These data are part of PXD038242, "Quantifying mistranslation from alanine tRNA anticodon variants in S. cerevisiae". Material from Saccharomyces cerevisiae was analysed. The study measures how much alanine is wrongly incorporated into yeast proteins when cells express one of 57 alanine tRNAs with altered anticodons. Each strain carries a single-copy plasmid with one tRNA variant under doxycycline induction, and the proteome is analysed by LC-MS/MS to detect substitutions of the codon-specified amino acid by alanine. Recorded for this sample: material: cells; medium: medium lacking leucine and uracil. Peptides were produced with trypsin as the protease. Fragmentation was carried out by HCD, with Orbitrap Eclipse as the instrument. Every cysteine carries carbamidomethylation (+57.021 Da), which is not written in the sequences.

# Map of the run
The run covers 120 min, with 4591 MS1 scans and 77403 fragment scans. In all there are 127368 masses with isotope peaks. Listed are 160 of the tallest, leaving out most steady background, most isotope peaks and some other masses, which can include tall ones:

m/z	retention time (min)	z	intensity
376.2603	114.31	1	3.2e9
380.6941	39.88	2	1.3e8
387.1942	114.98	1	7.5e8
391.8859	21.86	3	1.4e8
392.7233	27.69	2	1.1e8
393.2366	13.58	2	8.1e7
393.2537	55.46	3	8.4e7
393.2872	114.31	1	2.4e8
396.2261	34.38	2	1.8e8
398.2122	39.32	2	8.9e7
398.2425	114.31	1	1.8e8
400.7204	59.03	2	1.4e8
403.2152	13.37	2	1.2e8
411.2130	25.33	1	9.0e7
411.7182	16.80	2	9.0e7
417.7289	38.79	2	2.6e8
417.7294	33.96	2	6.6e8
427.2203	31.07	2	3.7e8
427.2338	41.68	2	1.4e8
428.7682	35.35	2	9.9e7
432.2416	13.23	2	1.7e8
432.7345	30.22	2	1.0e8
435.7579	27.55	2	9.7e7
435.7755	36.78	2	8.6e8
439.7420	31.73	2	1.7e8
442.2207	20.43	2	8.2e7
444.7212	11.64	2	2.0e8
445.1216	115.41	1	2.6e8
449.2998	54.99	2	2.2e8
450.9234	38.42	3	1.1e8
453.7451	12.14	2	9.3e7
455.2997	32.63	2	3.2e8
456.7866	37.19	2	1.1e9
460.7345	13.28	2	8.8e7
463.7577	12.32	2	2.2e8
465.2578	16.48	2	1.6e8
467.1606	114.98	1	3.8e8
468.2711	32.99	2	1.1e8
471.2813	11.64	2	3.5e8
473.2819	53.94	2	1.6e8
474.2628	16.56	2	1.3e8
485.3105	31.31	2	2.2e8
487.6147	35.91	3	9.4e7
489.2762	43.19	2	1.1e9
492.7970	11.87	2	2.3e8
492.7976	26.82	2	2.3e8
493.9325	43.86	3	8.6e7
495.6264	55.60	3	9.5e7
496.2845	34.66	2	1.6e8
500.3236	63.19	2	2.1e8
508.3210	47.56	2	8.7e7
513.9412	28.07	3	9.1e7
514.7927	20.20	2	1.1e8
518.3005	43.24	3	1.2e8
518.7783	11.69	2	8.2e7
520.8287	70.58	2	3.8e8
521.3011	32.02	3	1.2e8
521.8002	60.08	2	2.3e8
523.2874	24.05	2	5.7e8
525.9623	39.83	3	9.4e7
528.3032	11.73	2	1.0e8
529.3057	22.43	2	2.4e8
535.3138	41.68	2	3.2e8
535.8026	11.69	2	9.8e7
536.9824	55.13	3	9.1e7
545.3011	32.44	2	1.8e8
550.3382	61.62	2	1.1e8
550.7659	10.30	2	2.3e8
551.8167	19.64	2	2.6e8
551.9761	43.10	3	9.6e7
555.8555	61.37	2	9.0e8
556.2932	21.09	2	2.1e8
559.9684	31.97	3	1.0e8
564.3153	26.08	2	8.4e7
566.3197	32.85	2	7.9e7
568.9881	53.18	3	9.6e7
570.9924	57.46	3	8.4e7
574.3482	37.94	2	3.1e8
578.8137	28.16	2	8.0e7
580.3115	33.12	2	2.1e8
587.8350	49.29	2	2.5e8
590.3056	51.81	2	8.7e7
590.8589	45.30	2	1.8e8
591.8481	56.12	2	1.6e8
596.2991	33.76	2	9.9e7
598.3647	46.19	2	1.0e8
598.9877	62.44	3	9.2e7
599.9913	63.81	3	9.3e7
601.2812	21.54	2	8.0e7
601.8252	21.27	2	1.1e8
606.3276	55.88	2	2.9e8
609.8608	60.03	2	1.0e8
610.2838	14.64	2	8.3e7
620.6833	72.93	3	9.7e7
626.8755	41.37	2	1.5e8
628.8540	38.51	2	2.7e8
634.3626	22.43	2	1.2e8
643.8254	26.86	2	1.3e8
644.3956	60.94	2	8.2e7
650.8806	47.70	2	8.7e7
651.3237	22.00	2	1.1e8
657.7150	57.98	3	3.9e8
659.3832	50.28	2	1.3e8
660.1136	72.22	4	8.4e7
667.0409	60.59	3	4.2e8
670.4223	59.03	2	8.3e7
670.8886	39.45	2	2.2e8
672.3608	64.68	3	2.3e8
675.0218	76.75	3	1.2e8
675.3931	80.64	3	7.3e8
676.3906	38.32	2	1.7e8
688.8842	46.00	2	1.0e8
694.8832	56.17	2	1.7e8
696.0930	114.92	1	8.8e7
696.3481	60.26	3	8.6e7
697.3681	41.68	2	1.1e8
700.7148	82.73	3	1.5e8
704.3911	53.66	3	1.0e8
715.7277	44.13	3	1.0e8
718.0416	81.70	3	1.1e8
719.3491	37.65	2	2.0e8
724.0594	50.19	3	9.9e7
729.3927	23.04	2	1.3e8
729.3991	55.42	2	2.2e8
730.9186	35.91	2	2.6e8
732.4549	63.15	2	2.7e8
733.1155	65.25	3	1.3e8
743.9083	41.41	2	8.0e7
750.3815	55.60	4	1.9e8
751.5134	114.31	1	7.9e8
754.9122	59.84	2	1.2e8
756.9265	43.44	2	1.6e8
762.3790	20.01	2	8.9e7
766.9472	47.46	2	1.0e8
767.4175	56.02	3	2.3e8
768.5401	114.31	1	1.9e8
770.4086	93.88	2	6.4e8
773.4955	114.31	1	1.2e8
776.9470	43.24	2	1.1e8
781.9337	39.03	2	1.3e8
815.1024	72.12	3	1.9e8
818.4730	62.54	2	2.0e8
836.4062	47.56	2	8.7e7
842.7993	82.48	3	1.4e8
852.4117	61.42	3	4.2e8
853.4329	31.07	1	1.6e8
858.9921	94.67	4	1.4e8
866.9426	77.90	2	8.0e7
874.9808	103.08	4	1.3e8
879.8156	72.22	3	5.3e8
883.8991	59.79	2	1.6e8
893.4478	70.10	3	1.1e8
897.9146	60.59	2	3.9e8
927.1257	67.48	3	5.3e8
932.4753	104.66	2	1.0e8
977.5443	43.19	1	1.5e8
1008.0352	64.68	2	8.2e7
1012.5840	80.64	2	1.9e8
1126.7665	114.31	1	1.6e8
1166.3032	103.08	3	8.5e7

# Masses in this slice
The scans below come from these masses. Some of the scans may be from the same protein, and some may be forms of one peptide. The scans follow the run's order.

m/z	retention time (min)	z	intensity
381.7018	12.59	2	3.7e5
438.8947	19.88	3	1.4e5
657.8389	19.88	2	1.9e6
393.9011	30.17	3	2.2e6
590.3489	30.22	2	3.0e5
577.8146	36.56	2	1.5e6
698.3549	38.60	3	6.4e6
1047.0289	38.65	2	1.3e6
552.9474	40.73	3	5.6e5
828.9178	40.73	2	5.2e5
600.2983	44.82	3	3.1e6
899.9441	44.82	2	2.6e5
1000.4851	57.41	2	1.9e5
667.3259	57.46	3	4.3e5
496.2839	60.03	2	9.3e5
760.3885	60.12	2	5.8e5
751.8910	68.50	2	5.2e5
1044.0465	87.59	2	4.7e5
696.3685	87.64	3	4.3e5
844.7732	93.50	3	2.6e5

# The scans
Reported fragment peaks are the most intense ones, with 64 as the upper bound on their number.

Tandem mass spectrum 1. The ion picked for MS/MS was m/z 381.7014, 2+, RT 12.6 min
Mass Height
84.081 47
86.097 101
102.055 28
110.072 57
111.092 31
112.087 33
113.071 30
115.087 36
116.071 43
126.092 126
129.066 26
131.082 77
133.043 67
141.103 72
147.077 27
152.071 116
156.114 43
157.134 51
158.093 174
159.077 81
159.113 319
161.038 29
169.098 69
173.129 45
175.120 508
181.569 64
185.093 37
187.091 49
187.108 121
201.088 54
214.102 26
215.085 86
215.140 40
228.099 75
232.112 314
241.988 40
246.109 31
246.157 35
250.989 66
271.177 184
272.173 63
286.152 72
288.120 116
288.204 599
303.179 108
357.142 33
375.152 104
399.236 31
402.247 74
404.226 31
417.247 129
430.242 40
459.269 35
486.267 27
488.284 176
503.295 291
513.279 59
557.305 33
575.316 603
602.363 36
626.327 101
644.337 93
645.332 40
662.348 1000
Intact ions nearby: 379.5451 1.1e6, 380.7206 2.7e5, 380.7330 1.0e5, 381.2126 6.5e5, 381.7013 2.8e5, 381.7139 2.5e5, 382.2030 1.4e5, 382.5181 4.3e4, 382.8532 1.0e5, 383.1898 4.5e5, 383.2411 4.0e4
Peak annotations: y_1 = 175.12, y_2 = 246.16, y_3 = 303.18, y_4 = 402.25, y_5 = 503.30, y_6 = 602.36, y_1-NH3 = 158.09, y_3-NH3 = 286.15, y_5-NH3 = 486.27, a_1 = 133.04, a_2 = 232.11, imm(R-NH3) = 112.09
Potential peptides:
#1 CVTVGAR, probability 0.99
From: Ribosomal RNA-processing protein 9 (RRP9, Q06506)

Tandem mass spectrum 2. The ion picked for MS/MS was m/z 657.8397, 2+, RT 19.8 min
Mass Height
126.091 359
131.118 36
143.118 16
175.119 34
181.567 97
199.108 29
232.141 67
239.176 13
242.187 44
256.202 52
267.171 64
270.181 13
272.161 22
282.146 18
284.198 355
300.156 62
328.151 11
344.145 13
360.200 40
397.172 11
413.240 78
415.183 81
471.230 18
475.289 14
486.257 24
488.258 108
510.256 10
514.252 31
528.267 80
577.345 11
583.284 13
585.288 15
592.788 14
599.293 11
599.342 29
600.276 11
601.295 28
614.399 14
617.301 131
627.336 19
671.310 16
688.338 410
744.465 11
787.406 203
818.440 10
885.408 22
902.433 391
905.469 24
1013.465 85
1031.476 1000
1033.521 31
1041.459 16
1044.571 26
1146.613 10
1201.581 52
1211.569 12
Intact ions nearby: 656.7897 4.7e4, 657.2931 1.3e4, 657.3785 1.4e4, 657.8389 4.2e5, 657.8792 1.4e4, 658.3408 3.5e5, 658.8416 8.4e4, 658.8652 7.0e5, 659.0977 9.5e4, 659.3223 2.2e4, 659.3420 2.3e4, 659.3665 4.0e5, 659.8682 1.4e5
Peak annotations: y_1 = 175.12, y_2 = 232.14, y_3 = 360.20, y_4 = 488.26, y_5 = 617.30, y_6 = 688.34, y_7 = 787.41, y_8 = 902.43, y_9 = 1031.48, y_10 = 1201.58, y_10^2 = 601.30, b_2 = 284.20, b_3 = 413.24, b_4 = 528.27, b_5 = 627.34, y_4-NH3 = 471.23, y_5-H2O = 599.29, y_5-NH3 = 600.28, y_6-NH3 = 671.31, y_8-NH3 = 885.41, y_9-H2O = 1013.47, y_10-NH3^2 = 592.79, b_2-NH3 = 267.17, b_4-H2O = 510.26, a_2 = 256.20, a_5 = 599.34, int. K[+42.0106]E-CO = 272.16, int. K[+42.0106]E-H2O = 282.15, int. K[+42.0106]E = 300.16, int. EDV = 344.15, int. K[+42.0106]ED-H2O = 397.17, int. K[+42.0106]ED = 415.18, int. K[+42.0106]EDV = 514.25, imm(K(ac)-NH3) = 126.09, imm(K(ac)) = 143.12
Potential peptides:
#1 LK[+42.0106]EDVAEQQGR, probability 0.99
From: Ribosomal RNA-processing protein 9 (RRP9, Q06506)

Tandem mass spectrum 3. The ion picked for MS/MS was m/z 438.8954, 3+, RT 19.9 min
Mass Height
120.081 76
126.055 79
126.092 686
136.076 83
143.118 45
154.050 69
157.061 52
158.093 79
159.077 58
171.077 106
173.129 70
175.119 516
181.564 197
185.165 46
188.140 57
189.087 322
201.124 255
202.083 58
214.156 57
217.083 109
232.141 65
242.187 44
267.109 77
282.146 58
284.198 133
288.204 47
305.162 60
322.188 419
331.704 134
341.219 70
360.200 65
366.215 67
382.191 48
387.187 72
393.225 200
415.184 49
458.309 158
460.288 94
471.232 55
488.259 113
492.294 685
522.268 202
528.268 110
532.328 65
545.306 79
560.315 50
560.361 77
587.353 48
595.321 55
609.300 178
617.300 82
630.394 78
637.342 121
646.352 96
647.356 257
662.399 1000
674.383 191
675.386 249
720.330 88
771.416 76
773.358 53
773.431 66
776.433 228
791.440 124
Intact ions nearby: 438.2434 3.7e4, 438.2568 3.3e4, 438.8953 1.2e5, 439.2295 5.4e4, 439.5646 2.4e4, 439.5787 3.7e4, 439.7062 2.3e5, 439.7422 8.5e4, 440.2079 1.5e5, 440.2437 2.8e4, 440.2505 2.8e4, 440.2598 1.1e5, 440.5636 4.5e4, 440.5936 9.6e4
The same neutral mass as scan 2, at another charge and at about the same time. The peaks in common include scan 2's b_2, b_4, y_1, y_2, y_3, y_4 and y_5.
Peak annotations: y_1 = 175.12, y_2 = 232.14, y_3 = 360.20, y_4 = 488.26, y_5 = 617.30, b_2 = 284.20, b_4 = 528.27, y_1-NH3 = 158.09, y_4-NH3 = 471.23, imm(K(ac)-NH3) = 126.09, imm(K(ac)) = 143.12
Potential peptides:
#1 LK[+42.0106]EDVAEQQGR, probability 0.90
From: Ribosomal RNA-processing protein 9 (RRP9, Q06506)

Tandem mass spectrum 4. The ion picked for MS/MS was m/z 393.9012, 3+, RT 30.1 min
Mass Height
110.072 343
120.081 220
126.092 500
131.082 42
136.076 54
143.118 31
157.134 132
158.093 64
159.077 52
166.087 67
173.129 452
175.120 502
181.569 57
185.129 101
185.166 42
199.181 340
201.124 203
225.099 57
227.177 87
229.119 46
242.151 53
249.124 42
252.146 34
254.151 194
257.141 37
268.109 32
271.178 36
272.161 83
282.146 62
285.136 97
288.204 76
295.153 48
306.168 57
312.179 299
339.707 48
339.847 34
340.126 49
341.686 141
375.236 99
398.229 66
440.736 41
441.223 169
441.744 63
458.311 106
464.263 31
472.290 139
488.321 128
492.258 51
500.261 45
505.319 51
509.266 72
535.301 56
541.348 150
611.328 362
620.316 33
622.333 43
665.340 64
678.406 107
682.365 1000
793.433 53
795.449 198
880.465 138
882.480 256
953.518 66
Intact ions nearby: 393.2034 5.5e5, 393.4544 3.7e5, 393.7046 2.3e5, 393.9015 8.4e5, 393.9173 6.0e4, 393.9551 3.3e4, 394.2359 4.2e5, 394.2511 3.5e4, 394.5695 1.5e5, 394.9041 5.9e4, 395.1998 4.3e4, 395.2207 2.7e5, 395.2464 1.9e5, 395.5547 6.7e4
Peak annotations: y_1 = 175.12, y_2 = 312.18, y_3 = 441.22, y_4 = 611.33, y_4^2 = 306.17, y_5 = 682.37, y_5^2 = 341.69, y_6 = 795.45, y_6^2 = 398.23, y_7 = 882.48, y_7^2 = 441.74, y_8 = 953.52, b_2 = 227.18, y_1-NH3 = 158.09, y_2-NH3 = 295.15, y_5-NH3 = 665.34, a_2 = 199.18, int. AS-CO = 131.08, int. LA-CO = 157.13, int. AS = 159.08, int. SI-CO = 173.13, int. LA = 185.13, int. SI = 201.12, int. AK[+42.0106] = 242.15, int. LAS-H2O = 254.15, int. LAS = 272.16, imm(H) = 110.07, imm(K(ac)-NH3) = 126.09, imm(K(ac)) = 143.12
Potential peptides:
#1 ILASIAK[+42.0106]EHR, probability 0.99
From: Ribosomal RNA-processing protein 9 (RRP9, Q06506)

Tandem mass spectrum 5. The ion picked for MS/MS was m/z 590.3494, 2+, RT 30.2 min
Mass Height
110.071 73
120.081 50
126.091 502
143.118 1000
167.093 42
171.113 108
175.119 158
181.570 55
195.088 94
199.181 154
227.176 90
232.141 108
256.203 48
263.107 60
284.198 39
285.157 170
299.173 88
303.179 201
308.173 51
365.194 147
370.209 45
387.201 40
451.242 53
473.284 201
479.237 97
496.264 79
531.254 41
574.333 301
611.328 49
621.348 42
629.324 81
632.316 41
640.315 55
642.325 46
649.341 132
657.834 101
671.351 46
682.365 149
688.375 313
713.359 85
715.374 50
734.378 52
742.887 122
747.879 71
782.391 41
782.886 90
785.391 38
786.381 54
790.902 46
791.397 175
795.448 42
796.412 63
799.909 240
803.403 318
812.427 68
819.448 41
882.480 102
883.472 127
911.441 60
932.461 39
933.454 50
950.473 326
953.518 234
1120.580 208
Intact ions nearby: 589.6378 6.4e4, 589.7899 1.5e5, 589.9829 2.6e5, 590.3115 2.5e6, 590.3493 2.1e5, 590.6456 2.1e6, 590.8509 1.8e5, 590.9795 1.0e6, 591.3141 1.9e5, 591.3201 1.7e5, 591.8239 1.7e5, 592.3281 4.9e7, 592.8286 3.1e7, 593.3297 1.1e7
The same neutral mass as scan 4, in a different charge state and at about the same time. Recurring here: scan 4's b_2, y_1, y_4, y_5, y_6, y_7 and y_8.
Peak annotations: y_1 = 175.12, y_4 = 611.33, y_5 = 682.37, y_6 = 795.45, y_7 = 882.48, y_8 = 953.52, b_2 = 227.18, a_2 = 199.18, imm(H) = 110.07, imm(K(ac)-NH3) = 126.09, imm(K(ac)) = 143.12
Potential peptides:
#1 ILASIAK[+42.0106]EHR, probability 0.90
From: Ribosomal RNA-processing protein 9 (RRP9, Q06506)

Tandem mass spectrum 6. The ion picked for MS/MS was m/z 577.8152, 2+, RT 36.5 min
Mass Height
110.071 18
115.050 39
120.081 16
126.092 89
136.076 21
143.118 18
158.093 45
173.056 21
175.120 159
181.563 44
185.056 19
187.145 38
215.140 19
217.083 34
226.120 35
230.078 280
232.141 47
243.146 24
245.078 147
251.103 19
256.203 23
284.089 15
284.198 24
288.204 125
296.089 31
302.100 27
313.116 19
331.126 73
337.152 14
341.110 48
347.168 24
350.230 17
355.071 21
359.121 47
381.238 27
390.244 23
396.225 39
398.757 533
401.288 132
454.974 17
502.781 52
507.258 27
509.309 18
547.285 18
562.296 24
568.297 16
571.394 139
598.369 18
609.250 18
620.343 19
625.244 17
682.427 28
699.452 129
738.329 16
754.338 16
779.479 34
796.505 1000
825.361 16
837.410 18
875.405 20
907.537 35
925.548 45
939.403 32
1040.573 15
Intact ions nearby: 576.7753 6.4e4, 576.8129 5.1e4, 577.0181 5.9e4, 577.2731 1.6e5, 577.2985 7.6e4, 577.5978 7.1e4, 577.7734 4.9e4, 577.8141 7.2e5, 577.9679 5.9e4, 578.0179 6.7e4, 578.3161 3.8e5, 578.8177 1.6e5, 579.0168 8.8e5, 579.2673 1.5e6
Peak annotations: y_1 = 175.12, y_2 = 288.20, y_3 = 401.29, y_4 = 571.39, y_5 = 699.45, y_5^2 = 350.23, y_6 = 796.51, y_6^2 = 398.76, y_7 = 925.55, y_8 = 1040.57, b_2 = 115.05, b_3 = 230.08, b_4 = 359.12, b_7 = 754.34, y_1-NH3 = 158.09, y_5-NH3 = 682.43, y_6-NH3 = 779.48, y_6-NH3^2 = 390.24, y_7-H2O = 907.54, b_4-H2O = 341.11, a_4 = 331.13, int. GD = 173.06, int. DE-CO = 217.08, int. PQ = 226.12, int. DE = 245.08, int. K[+42.0106]L-CO = 256.20, int. GDE-H2O = 284.09, int. K[+42.0106]L = 284.20, int. GDE = 302.10, int. PQK[+42.0106] = 396.23, int. PQK[+42.0106]L = 509.31, imm(K(ac)-NH3) = 126.09, imm(K(ac)) = 143.12
Potential peptides:
#1 GGDEPQK[+42.0106]LLR, probability 0.99
From: Ribosomal RNA-processing protein 9 (RRP9, Q06506)

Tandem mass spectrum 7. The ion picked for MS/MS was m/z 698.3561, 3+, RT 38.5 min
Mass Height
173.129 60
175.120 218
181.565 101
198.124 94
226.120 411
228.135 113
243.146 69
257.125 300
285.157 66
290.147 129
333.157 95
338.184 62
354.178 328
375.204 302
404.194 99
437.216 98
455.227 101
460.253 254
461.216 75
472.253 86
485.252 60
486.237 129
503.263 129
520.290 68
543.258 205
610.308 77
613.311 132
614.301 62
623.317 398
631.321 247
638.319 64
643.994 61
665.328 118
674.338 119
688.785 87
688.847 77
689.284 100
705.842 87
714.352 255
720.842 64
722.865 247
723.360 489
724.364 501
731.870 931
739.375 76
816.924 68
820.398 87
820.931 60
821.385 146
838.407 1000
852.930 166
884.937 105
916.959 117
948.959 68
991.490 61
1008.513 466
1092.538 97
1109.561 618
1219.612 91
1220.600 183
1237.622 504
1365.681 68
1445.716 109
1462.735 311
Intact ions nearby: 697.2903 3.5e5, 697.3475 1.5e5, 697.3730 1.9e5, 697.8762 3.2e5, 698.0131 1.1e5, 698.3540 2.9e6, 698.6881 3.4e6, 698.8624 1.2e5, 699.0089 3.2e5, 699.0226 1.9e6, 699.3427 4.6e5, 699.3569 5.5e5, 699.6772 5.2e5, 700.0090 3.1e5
Peak annotations: y_1 = 175.12, y_2 = 290.15, y_3 = 460.25, y_4 = 623.32, y_5 = 724.36, y_6 = 838.41, y_7 = 1008.51, y_8 = 1109.56, y_9 = 1237.62, y_10 = 1365.68, y_11 = 1462.74, y_11^2 = 731.87, y_12^2 = 816.92, b_3 = 257.13, b_4 = 404.19, b_5 = 461.22, b_6 = 631.32, y_6-H2O = 820.40, y_6-NH3 = 821.39, y_7-NH3 = 991.49, y_8-NH3 = 1092.54, y_9-H2O = 1219.61, y_9-NH3 = 1220.60, y_9-H2O^2 = 610.31, y_10-H2O^2 = 674.34, y_11-NH3 = 1445.72, y_11-H2O^2 = 722.87, y_11-NH3^2 = 723.36, b_6-H2O = 613.31, b_6-NH3 = 614.30, int. PQ-CO = 198.12, int. PQ = 226.12, int. GK[+42.0106] = 228.14, int. K[+42.0106]N = 285.16, int. QFG = 333.16, int. PQQ = 354.18, int. FGK[+42.0106] = 375.20, int. PQQT = 455.23, int. FGK[+42.0106]P = 472.25, int. QFGK[+42.0106] = 503.26, int. PQQTK[+42.0106]N = 739.38
Potential peptides:
#1 GAQFGK[+42.0106]PQQTK[+42.0106]NTYK[+42.0106]DR, probability 0.90
From: Eukaryotic translation initiation factor 4B (TIF3, P34167)

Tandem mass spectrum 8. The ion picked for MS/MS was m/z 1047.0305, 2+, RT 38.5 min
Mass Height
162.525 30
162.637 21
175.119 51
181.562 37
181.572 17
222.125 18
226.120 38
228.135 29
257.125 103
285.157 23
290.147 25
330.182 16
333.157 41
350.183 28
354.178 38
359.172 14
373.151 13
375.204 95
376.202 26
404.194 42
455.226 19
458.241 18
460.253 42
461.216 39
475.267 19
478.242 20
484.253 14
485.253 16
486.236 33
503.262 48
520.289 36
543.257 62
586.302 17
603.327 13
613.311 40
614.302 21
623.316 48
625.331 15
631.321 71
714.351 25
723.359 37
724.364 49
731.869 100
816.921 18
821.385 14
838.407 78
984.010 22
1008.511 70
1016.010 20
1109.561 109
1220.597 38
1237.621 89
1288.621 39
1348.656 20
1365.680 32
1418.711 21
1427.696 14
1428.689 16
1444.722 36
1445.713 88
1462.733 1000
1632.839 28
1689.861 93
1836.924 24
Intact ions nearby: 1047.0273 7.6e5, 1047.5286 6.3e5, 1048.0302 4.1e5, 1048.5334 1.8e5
The same neutral mass as scan 7, in a different charge state and at about the same time. Recurring here: that scan's y_6, y_7, y_8, y_9, y_10, y_11, y_11^2 and y_12^2.
Peak annotations: y_1 = 175.12, y_2 = 290.15, y_3 = 460.25, y_4 = 623.32, y_5 = 724.36, y_6 = 838.41, y_7 = 1008.51, y_8 = 1109.56, y_9 = 1237.62, y_10 = 1365.68, y_11 = 1462.73, y_11^2 = 731.87, y_12 = 1632.84, y_12^2 = 816.92, y_13 = 1689.86, y_14 = 1836.92, b_3 = 257.13, b_4 = 404.19, b_5 = 461.22, b_6 = 631.32, y_6-NH3 = 821.39, y_9-NH3 = 1220.60, y_10-NH3 = 1348.66, y_11-H2O = 1444.72, y_11-NH3 = 1445.71, y_11-NH3^2 = 723.36, b_6-H2O = 613.31, a_4 = 376.20, a_6 = 603.33, int. PQ = 226.12, int. GK[+42.0106] = 228.14, int. K[+42.0106]N = 285.16, int. QFG = 333.16, int. PQQ = 354.18, int. FGK[+42.0106] = 375.20, int. PQQT = 455.23, int. QFGK[+42.0106] = 503.26, int. PQQTK[+42.0106] = 625.33
Potential peptides:
#1 GAQFGK[+42.0106]PQQTK[+42.0106]NTYK[+42.0106]DR, probability 0.90
From: Eukaryotic translation initiation factor 4B (TIF3, P34167)

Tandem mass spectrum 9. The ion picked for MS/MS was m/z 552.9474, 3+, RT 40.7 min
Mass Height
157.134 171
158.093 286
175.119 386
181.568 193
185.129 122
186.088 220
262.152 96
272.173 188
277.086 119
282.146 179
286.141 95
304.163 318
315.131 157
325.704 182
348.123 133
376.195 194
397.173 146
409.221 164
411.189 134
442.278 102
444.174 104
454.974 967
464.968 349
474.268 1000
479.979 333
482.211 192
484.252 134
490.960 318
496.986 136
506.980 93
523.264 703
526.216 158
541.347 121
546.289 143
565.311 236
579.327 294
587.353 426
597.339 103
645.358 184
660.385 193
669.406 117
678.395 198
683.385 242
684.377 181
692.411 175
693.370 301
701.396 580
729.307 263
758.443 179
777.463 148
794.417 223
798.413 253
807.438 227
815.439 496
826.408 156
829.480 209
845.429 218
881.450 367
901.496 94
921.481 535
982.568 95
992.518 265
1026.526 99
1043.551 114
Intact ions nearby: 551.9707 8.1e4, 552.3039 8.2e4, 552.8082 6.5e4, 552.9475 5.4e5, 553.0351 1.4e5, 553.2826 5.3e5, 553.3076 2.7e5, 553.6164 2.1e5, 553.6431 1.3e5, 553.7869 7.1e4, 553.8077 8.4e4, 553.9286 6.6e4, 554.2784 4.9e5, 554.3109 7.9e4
Peak annotations: y_1 = 175.12, y_2 = 304.16, y_3 = 474.27, y_4 = 587.35, y_5 = 701.40, y_6 = 815.44, y_8 = 1043.55, b_2 = 186.09, b_3 = 315.13, b_4 = 444.17, b_6 = 729.31, y_5-H2O = 683.39, y_6-NH3 = 798.41, y_8-NH3 = 1026.53, a_2 = 158.09
Potential peptides:
#1 NAEEK[+42.0106]DLNNLK[+42.0106]ER, probability 0.90
From: Ribosomal RNA-processing protein 9 (RRP9, Q06506)

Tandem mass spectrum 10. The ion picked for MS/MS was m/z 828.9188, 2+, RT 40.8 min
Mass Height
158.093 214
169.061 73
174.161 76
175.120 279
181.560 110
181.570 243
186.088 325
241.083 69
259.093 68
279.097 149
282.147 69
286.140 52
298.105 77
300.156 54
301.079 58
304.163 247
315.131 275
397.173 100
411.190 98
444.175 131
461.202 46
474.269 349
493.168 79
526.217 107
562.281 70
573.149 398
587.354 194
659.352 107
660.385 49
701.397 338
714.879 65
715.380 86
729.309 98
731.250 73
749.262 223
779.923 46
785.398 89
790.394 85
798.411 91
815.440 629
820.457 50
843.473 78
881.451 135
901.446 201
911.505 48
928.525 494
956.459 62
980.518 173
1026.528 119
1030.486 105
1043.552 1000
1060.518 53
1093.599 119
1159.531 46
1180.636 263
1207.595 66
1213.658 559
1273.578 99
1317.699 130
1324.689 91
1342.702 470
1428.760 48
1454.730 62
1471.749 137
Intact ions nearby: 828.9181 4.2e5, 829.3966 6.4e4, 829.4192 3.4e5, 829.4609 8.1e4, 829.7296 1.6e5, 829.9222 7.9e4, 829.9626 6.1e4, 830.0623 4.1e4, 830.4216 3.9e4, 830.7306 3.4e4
The same neutral mass as scan 9, in a different charge state and at about the same time. Recurring here: that scan's b_6, y_1, y_2, y_3, y_4, y_5, y_6 and y_8.
Peak annotations: y_1 = 175.12, y_2 = 304.16, y_3 = 474.27, y_4 = 587.35, y_5 = 701.40, y_6 = 815.44, y_7 = 928.53, y_8 = 1043.55, y_9 = 1213.66, y_10 = 1342.70, y_11 = 1471.75, b_2 = 186.09, b_3 = 315.13, b_4 = 444.18, b_6 = 729.31, y_6-NH3 = 798.41, y_7-NH3 = 911.51, y_8-NH3 = 1026.53, y_10-H2O = 1324.69, y_11-NH3 = 1454.73, b_2-NH3 = 169.06, b_3-NH3 = 298.11, a_2 = 158.09, int. EE-H2O = 241.08, int. EE = 259.09, int. EK[+42.0106]-H2O = 282.15, int. K[+42.0106]D = 286.14, int. EK[+42.0106] = 300.16
Potential peptides:
#1 NAEEK[+42.0106]DLNNLK[+42.0106]ER, probability 0.90
From: Ribosomal RNA-processing protein 9 (RRP9, Q06506)

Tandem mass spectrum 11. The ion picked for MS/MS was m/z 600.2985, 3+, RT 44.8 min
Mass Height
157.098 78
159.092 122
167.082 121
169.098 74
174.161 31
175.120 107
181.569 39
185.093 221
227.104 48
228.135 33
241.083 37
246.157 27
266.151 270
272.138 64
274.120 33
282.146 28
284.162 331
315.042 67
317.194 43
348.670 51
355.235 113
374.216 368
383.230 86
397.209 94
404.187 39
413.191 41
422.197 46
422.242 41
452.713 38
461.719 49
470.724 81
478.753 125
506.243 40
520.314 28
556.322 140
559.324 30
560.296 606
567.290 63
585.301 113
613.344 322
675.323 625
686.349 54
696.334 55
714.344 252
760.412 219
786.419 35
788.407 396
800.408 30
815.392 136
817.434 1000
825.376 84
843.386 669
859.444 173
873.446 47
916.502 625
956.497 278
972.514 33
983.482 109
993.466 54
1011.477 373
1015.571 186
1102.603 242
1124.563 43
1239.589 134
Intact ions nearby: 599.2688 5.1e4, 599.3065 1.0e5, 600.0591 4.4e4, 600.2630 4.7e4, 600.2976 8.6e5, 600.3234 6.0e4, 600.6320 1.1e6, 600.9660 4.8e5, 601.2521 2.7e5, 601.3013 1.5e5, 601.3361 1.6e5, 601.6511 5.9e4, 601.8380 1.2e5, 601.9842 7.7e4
Peak annotations: y_1 = 175.12, y_2 = 246.16, y_3 = 317.19, y_4 = 374.22, y_5 = 560.30, y_6 = 675.32, y_7 = 788.41, y_8 = 859.44, y_9 = 956.50, y_9^2 = 478.75, b_4 = 585.30, b_5 = 714.34, b_6 = 843.39, b_6^2 = 422.20, b_7^2 = 470.72, b_8 = 1011.48, b_8^2 = 506.24, b_9 = 1124.56, b_10 = 1239.59, y_5-NH3^2 = 272.14, b_4-H2O = 567.29, b_5-H2O = 696.33, b_5-H2O^2 = 348.67, b_6-H2O = 825.38, b_6-H2O^2 = 413.19, b_7-H2O^2 = 461.72, b_8-H2O = 993.47, a_5 = 686.35, a_6 = 815.39, a_8 = 983.48, int. PA = 169.10, int. EP = 227.10, int. PALD = 397.21, imm(W) = 159.09
Potential peptides:
#1 EREK[+42.0106]EEPALDWGAAR, probability 0.98
From: Eukaryotic translation initiation factor 4B (TIF3, P34167)

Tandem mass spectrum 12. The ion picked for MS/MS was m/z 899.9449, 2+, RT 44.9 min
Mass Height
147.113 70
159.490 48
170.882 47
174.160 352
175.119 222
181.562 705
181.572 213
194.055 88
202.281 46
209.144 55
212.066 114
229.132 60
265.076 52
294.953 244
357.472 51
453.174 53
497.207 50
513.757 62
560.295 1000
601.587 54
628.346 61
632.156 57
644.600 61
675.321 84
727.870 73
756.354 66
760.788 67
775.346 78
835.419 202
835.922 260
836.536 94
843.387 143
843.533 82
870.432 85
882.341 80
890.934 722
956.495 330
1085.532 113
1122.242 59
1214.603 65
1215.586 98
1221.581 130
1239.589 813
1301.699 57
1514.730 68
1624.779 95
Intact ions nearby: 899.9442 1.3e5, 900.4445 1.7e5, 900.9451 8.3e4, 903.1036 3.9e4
The same neutral mass as scan 11, in a different charge state and at about the same time. Recurring here: that scan's b_6, b_10, y_1, y_5, y_6 and y_9.
Peak annotations: y_1 = 175.12, y_5 = 560.30, y_6 = 675.32, y_9 = 956.50, y_10 = 1085.53, y_14^2 = 835.42, b_6 = 843.39, b_10 = 1239.59, y_2-NH3 = 229.13, b_10-H2O = 1221.58, p-H2O^2 = 890.93, y_14^2 iso1 = 835.92
Potential peptides:
#1 EREK[+42.0106]EEPALDWGAAR, probability 0.99
From: Eukaryotic translation initiation factor 4B (TIF3, P34167)

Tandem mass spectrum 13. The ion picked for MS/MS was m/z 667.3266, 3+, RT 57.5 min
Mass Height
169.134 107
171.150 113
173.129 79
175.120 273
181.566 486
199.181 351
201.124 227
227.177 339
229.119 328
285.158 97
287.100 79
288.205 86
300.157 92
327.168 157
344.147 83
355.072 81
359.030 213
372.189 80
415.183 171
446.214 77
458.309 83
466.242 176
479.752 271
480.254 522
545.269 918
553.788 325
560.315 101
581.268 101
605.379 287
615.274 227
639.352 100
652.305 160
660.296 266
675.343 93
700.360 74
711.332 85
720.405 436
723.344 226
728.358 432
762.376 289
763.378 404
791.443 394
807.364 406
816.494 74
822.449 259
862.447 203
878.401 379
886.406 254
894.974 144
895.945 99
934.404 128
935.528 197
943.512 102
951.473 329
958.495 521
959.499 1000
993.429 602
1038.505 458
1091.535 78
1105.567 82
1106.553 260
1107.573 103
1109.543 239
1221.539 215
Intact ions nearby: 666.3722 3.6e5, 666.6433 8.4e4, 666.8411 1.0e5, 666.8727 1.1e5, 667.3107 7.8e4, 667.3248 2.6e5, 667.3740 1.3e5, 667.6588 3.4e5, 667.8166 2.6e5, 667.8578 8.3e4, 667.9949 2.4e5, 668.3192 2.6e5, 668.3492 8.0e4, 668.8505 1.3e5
Peak annotations: y_1 = 175.12, y_2 = 288.21, y_3 = 458.31, y_4 = 605.38, y_5 = 720.41, y_6 = 791.44, y_7 = 951.47, y_8 = 1038.51, y_9 = 1109.54, b_2 = 285.16, b_3 = 372.19, b_5 = 615.27, b_6 = 728.36, b_7^2 = 446.21, y_9-H2O = 1091.54, b_6-NH3 = 711.33, a_6 = 700.36
Potential peptides:
#1 K[+42.0106]NSDQLYASCADFK[+42.0106]IR, probability 0.90
From: Ribosomal RNA-processing protein 9 (RRP9, Q06506)

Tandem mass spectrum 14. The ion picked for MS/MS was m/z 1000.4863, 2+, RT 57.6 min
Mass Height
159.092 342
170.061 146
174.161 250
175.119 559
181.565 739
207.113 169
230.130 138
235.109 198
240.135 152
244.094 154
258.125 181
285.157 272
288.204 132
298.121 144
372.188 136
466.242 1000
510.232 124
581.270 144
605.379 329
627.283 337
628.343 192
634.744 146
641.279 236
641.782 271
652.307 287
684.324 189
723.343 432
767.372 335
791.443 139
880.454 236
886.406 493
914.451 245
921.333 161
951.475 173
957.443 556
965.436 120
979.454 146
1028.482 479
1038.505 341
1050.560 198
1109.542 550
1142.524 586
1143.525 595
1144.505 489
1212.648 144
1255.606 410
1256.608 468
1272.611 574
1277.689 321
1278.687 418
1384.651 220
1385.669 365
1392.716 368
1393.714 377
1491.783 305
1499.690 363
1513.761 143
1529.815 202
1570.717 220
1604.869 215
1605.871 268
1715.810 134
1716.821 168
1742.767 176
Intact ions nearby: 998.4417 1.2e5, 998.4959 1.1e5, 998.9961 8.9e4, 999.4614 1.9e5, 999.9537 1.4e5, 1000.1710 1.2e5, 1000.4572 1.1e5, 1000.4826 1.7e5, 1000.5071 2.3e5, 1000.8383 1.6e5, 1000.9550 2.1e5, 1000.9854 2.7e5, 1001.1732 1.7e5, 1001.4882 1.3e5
The same neutral mass as scan 13, at another charge and at about the same time. The peaks in common include that scan's b_3, y_1, y_2, y_4, y_6, y_7, y_8 and y_9.
Peak annotations: y_1 = 175.12, y_2 = 288.20, y_4 = 605.38, y_6 = 791.44, y_7 = 951.48, y_8 = 1038.51, y_9 = 1109.54, y_10 = 1272.61, y_12 = 1513.76, y_14 = 1715.81, b_2 = 285.16, b_3 = 372.19, y_14 iso1 = 1716.82
Potential peptides:
#1 K[+42.0106]NSDQLYASCADFK[+42.0106]IR, probability 0.90
From: Ribosomal RNA-processing protein 9 (RRP9, Q06506)

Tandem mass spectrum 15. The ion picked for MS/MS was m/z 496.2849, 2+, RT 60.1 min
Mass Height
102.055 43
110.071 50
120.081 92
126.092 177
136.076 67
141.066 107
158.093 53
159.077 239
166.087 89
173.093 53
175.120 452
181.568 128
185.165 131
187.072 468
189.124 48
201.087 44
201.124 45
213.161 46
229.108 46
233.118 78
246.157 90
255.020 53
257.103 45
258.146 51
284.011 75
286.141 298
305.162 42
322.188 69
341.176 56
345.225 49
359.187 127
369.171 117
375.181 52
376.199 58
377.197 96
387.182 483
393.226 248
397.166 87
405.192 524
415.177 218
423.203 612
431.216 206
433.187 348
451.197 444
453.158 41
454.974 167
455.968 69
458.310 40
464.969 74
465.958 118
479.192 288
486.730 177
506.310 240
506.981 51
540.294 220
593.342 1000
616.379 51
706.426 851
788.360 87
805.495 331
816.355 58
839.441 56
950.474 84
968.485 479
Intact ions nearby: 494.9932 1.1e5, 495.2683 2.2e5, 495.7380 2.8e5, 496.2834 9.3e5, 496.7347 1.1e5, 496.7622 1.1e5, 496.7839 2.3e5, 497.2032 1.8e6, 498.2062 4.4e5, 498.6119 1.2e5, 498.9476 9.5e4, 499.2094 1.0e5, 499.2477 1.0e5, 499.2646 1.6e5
Peak annotations: y_1 = 175.12, y_2 = 322.19, y_3 = 393.23, y_4 = 506.31, y_5 = 593.34, y_6 = 706.43, y_7 = 805.50, b_2 = 187.07, b_3 = 286.14, y_1-NH3 = 158.09, y_2-NH3 = 305.16, y_3-NH3 = 376.20, a_2 = 159.08, a_3 = 258.15, imm(E) = 102.06, imm(F) = 120.08
Potential peptides:
#1 GEVLSLAFR, probability 0.99
From: Ribosomal RNA-processing protein 9 (RRP9, Q06506)

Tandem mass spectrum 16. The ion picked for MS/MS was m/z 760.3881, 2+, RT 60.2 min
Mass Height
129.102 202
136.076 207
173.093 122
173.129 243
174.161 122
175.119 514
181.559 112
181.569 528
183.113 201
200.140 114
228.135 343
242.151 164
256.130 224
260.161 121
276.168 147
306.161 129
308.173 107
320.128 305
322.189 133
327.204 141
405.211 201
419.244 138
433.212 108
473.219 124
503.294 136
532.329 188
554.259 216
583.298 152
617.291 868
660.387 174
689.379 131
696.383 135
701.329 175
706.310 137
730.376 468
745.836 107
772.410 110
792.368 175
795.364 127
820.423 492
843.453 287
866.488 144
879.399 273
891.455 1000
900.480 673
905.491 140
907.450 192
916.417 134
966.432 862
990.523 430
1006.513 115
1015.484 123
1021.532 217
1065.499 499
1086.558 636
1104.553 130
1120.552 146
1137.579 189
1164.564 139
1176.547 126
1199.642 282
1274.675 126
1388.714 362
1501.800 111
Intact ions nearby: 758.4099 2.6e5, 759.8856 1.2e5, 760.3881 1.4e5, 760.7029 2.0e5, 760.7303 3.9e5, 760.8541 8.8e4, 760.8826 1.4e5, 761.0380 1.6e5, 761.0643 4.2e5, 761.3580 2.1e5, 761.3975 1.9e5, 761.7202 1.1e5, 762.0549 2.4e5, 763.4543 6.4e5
Peak annotations: y_1 = 175.12, y_2 = 276.17, y_3 = 405.21, y_5 = 617.29, y_6 = 730.38, y_7 = 900.48, y_8 = 1086.56, y_9 = 1199.64, b_2 = 173.09, b_3 = 320.13, b_4 = 433.21, b_3-CH4SO = 256.13
Potential peptides:
#1 TAM[+15.9949]LWK[+42.0106]IPDETR at M+1, probability 0.99
From: Ribosomal RNA-processing protein 9 (RRP9, Q06506)

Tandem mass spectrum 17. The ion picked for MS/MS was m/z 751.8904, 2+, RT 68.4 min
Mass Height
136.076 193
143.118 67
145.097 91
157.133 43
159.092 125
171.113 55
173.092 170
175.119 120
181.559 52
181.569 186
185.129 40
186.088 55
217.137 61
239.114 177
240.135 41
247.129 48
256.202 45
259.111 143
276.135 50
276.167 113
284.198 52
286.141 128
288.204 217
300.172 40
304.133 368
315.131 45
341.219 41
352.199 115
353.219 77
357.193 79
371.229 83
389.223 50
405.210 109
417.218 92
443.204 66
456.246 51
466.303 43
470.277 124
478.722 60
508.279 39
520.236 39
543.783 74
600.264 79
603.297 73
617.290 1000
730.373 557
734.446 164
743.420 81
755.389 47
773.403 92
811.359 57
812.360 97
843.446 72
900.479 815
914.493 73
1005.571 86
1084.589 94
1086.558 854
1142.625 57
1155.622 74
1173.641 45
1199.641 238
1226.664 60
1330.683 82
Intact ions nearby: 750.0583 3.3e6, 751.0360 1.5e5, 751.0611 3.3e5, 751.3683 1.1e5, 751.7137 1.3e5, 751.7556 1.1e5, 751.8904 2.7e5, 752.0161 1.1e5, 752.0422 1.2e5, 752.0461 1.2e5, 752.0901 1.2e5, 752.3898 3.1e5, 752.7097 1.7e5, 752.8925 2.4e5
Peak annotations: y_1 = 175.12, y_2 = 276.17, y_3 = 405.21, y_4 = 520.24, y_5 = 617.29, y_6 = 730.37, y_7 = 900.48, y_8 = 1086.56, y_8^2 = 543.78, y_9 = 1199.64, y_10 = 1330.68, b_2 = 173.09, b_3 = 304.13, b_4 = 417.22, b_5 = 603.30, b_6 = 773.40, y_5-NH3 = 600.26, b_6-H2O = 755.39, a_2 = 145.10, a_3 = 276.14, a_4 = 389.22, int. K[+42.0106]I-CO = 256.20, int. K[+42.0106]I = 284.20, int. LW = 300.17, int. WK[+42.0106] = 357.19, int. LWK[+42.0106] = 470.28, imm(K(ac)) = 143.12, imm(W) = 159.09
Potential peptides:
#1 TAMLWK[+42.0106]IPDETR, probability 0.99
From: Ribosomal RNA-processing protein 9 (RRP9, Q06506)

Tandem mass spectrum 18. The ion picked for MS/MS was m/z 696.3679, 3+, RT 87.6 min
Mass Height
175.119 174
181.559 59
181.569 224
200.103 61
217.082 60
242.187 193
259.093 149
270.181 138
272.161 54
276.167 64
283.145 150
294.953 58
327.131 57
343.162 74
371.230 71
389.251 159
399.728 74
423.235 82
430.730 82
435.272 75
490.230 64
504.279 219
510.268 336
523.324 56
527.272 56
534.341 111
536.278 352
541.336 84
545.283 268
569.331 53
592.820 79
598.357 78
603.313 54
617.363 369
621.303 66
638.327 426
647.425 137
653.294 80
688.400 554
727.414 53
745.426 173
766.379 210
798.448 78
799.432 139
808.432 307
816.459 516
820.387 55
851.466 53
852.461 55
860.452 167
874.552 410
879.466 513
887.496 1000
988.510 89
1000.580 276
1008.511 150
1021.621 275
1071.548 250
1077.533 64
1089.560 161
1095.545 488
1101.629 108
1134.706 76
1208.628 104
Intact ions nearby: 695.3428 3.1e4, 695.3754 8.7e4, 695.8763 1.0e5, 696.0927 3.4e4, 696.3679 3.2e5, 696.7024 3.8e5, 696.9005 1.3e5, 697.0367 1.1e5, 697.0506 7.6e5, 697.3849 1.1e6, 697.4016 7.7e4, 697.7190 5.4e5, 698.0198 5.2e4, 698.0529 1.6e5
Peak annotations: y_1 = 175.12, y_2 = 276.17, y_3 = 423.24, y_4 = 510.27, y_5 = 638.33, y_6 = 808.43, y_8 = 1008.51, y_9 = 1095.55, b_5 = 653.29, b_6 = 766.38, b_7 = 879.47, b_10 = 1208.63, y_5-NH3 = 621.30, y_9-H2O = 1077.53, y_14-H2O^2 = 851.47, a_2 = 283.15, int. GDK[+42.0106] = 343.16, int. FGDK[+42.0106] = 490.23
Potential peptides:
#1 YFGDK[+42.0106]LLISEAK[+42.0106]QSFTR, probability 0.90
From: Ribosomal RNA-processing protein 9 (RRP9, Q06506)

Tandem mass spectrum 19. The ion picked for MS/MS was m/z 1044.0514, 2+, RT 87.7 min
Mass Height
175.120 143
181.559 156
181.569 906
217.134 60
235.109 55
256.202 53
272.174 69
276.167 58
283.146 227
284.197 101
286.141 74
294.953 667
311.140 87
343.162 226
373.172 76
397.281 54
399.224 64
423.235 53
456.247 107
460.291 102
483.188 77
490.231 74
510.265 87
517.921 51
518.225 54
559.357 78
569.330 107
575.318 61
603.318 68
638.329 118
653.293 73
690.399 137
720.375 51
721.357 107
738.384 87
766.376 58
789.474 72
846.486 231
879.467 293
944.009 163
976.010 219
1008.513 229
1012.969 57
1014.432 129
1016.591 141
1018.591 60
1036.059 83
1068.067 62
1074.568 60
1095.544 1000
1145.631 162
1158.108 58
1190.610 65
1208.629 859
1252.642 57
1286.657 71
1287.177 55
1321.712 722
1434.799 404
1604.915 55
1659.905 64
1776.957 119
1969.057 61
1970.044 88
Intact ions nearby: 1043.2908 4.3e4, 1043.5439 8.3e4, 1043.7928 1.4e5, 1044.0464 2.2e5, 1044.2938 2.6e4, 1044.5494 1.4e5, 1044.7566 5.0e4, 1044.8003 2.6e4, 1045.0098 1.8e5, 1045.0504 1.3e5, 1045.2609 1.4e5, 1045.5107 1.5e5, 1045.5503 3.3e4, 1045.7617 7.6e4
Same neutral mass as scan 18, at another charge and at about the same time. Recurring here: scan 18's b_10, y_1, y_2, y_3, y_4, y_5, y_8 and y_9.
Peak annotations: y_1 = 175.12, y_2 = 276.17, y_3 = 423.24, y_4 = 510.27, y_5 = 638.33, y_8 = 1008.51, y_9 = 1095.54, y_11 = 1321.71, y_12 = 1434.80, y_13 = 1604.92, y_15 = 1776.96, b_2 = 311.14, b_4 = 483.19, b_5 = 653.29, b_6 = 766.38, b_7 = 879.47, b_10 = 1208.63, b_10-H2O = 1190.61, a_2 = 283.15, a_6 = 738.38, int. SF = 235.11, int. K[+42.0106]L-CO = 256.20, int. K[+42.0106]L = 284.20, int. DK[+42.0106] = 286.14, int. GDK[+42.0106] = 343.16, int. K[+42.0106]LL = 397.28, int. DK[+42.0106]L = 399.22, int. GDK[+42.0106]L = 456.25, int. FGDK[+42.0106] = 490.23
Potential peptides:
#1 YFGDK[+42.0106]LLISEAK[+42.0106]QSFTR, probability 0.90
From: Ribosomal RNA-processing protein 9 (RRP9, Q06506)

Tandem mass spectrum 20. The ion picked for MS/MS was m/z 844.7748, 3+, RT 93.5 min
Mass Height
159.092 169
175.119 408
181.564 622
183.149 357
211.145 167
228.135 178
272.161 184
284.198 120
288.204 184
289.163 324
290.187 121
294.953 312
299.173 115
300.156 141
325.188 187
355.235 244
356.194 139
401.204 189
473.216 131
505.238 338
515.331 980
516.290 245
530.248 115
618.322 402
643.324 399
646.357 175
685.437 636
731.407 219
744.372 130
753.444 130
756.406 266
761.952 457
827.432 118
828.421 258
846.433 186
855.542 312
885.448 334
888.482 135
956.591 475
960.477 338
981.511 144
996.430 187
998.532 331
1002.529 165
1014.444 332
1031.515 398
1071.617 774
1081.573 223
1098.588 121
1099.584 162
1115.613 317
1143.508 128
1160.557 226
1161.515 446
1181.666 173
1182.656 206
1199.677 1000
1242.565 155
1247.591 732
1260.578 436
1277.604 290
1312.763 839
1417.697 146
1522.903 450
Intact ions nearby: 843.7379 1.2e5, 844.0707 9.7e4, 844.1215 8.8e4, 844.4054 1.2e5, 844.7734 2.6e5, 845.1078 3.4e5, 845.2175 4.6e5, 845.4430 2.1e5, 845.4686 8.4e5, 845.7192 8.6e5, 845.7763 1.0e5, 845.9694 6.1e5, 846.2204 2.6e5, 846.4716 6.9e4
Peak annotations: y_1 = 175.12, y_2 = 289.16, y_4 = 505.24, y_5 = 618.32, y_6 = 731.41, y_7 = 846.43, y_8 = 960.48, y_9 = 1031.52, y_10 = 1160.56, y_11 = 1247.59, y_12 = 1417.70, b_3 = 355.24, b_5 = 646.36, b_7 = 888.48, b_8 = 1002.53, b_9 = 1115.61, y_7-H2O = 828.42, b_9-NH3 = 1098.59, b_9-NH3 iso1 = 1099.58
Potential peptides:
#1 LAK[+42.0106]QYLENLK[+42.0106]SEANDILTDNR, probability 0.85
From: Ribosomal RNA-processing protein 9 (RRP9, Q06506)

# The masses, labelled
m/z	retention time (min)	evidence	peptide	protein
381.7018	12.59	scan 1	CVTVGAR	RRP9
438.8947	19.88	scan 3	LK[+42.0106]EDVAEQQGR	RRP9
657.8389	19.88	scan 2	LK[+42.0106]EDVAEQQGR	RRP9
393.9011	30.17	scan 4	ILASIAK[+42.0106]EHR	RRP9
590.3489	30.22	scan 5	ILASIAK[+42.0106]EHR	RRP9
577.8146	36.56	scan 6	GGDEPQK[+42.0106]LLR	RRP9
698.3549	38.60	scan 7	GAQFGK[+42.0106]PQQTK[+42.0106]NTYK[+42.0106]DR	TIF3
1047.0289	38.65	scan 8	GAQFGK[+42.0106]PQQTK[+42.0106]NTYK[+42.0106]DR	TIF3
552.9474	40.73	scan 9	NAEEK[+42.0106]DLNNLK[+42.0106]ER	RRP9
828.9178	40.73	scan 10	NAEEK[+42.0106]DLNNLK[+42.0106]ER	RRP9
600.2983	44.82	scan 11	EREK[+42.0106]EEPALDWGAAR	TIF3
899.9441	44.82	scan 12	EREK[+42.0106]EEPALDWGAAR	TIF3
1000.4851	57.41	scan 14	K[+42.0106]NSDQLYASCADFK[+42.0106]IR	RRP9
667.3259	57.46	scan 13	K[+42.0106]NSDQLYASCADFK[+42.0106]IR	RRP9
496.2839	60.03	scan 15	GEVLSLAFR	RRP9
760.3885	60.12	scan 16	TAM[+15.9949]LWK[+42.0106]IPDETR at M+1	RRP9
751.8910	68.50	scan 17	TAMLWK[+42.0106]IPDETR	RRP9
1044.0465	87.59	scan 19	YFGDK[+42.0106]LLISEAK[+42.0106]QSFTR	RRP9
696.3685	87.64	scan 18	YFGDK[+42.0106]LLISEAK[+42.0106]QSFTR	RRP9
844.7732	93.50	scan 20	LAK[+42.0106]QYLENLK[+42.0106]SEANDILTDNR	RRP9

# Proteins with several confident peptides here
- Scans 1, 2, 3, 4, 5, 6, 9, 10, 13, 14, 15, 16, 17, 18, 19 and 20: 10 peptides of Ribosomal RNA-processing protein 9 (RRP9, Q06506). These scans cover residues 66-99, 121-131, 135-151, 281-305, 336-342, 345-356, 361-370 and 539-548 of its 573 residues.
- Scans 7, 8, 11 and 12: 2 peptides of Eukaryotic translation initiation factor 4B (TIF3, P34167). These scans cover residues 332-363 of its 436 residues.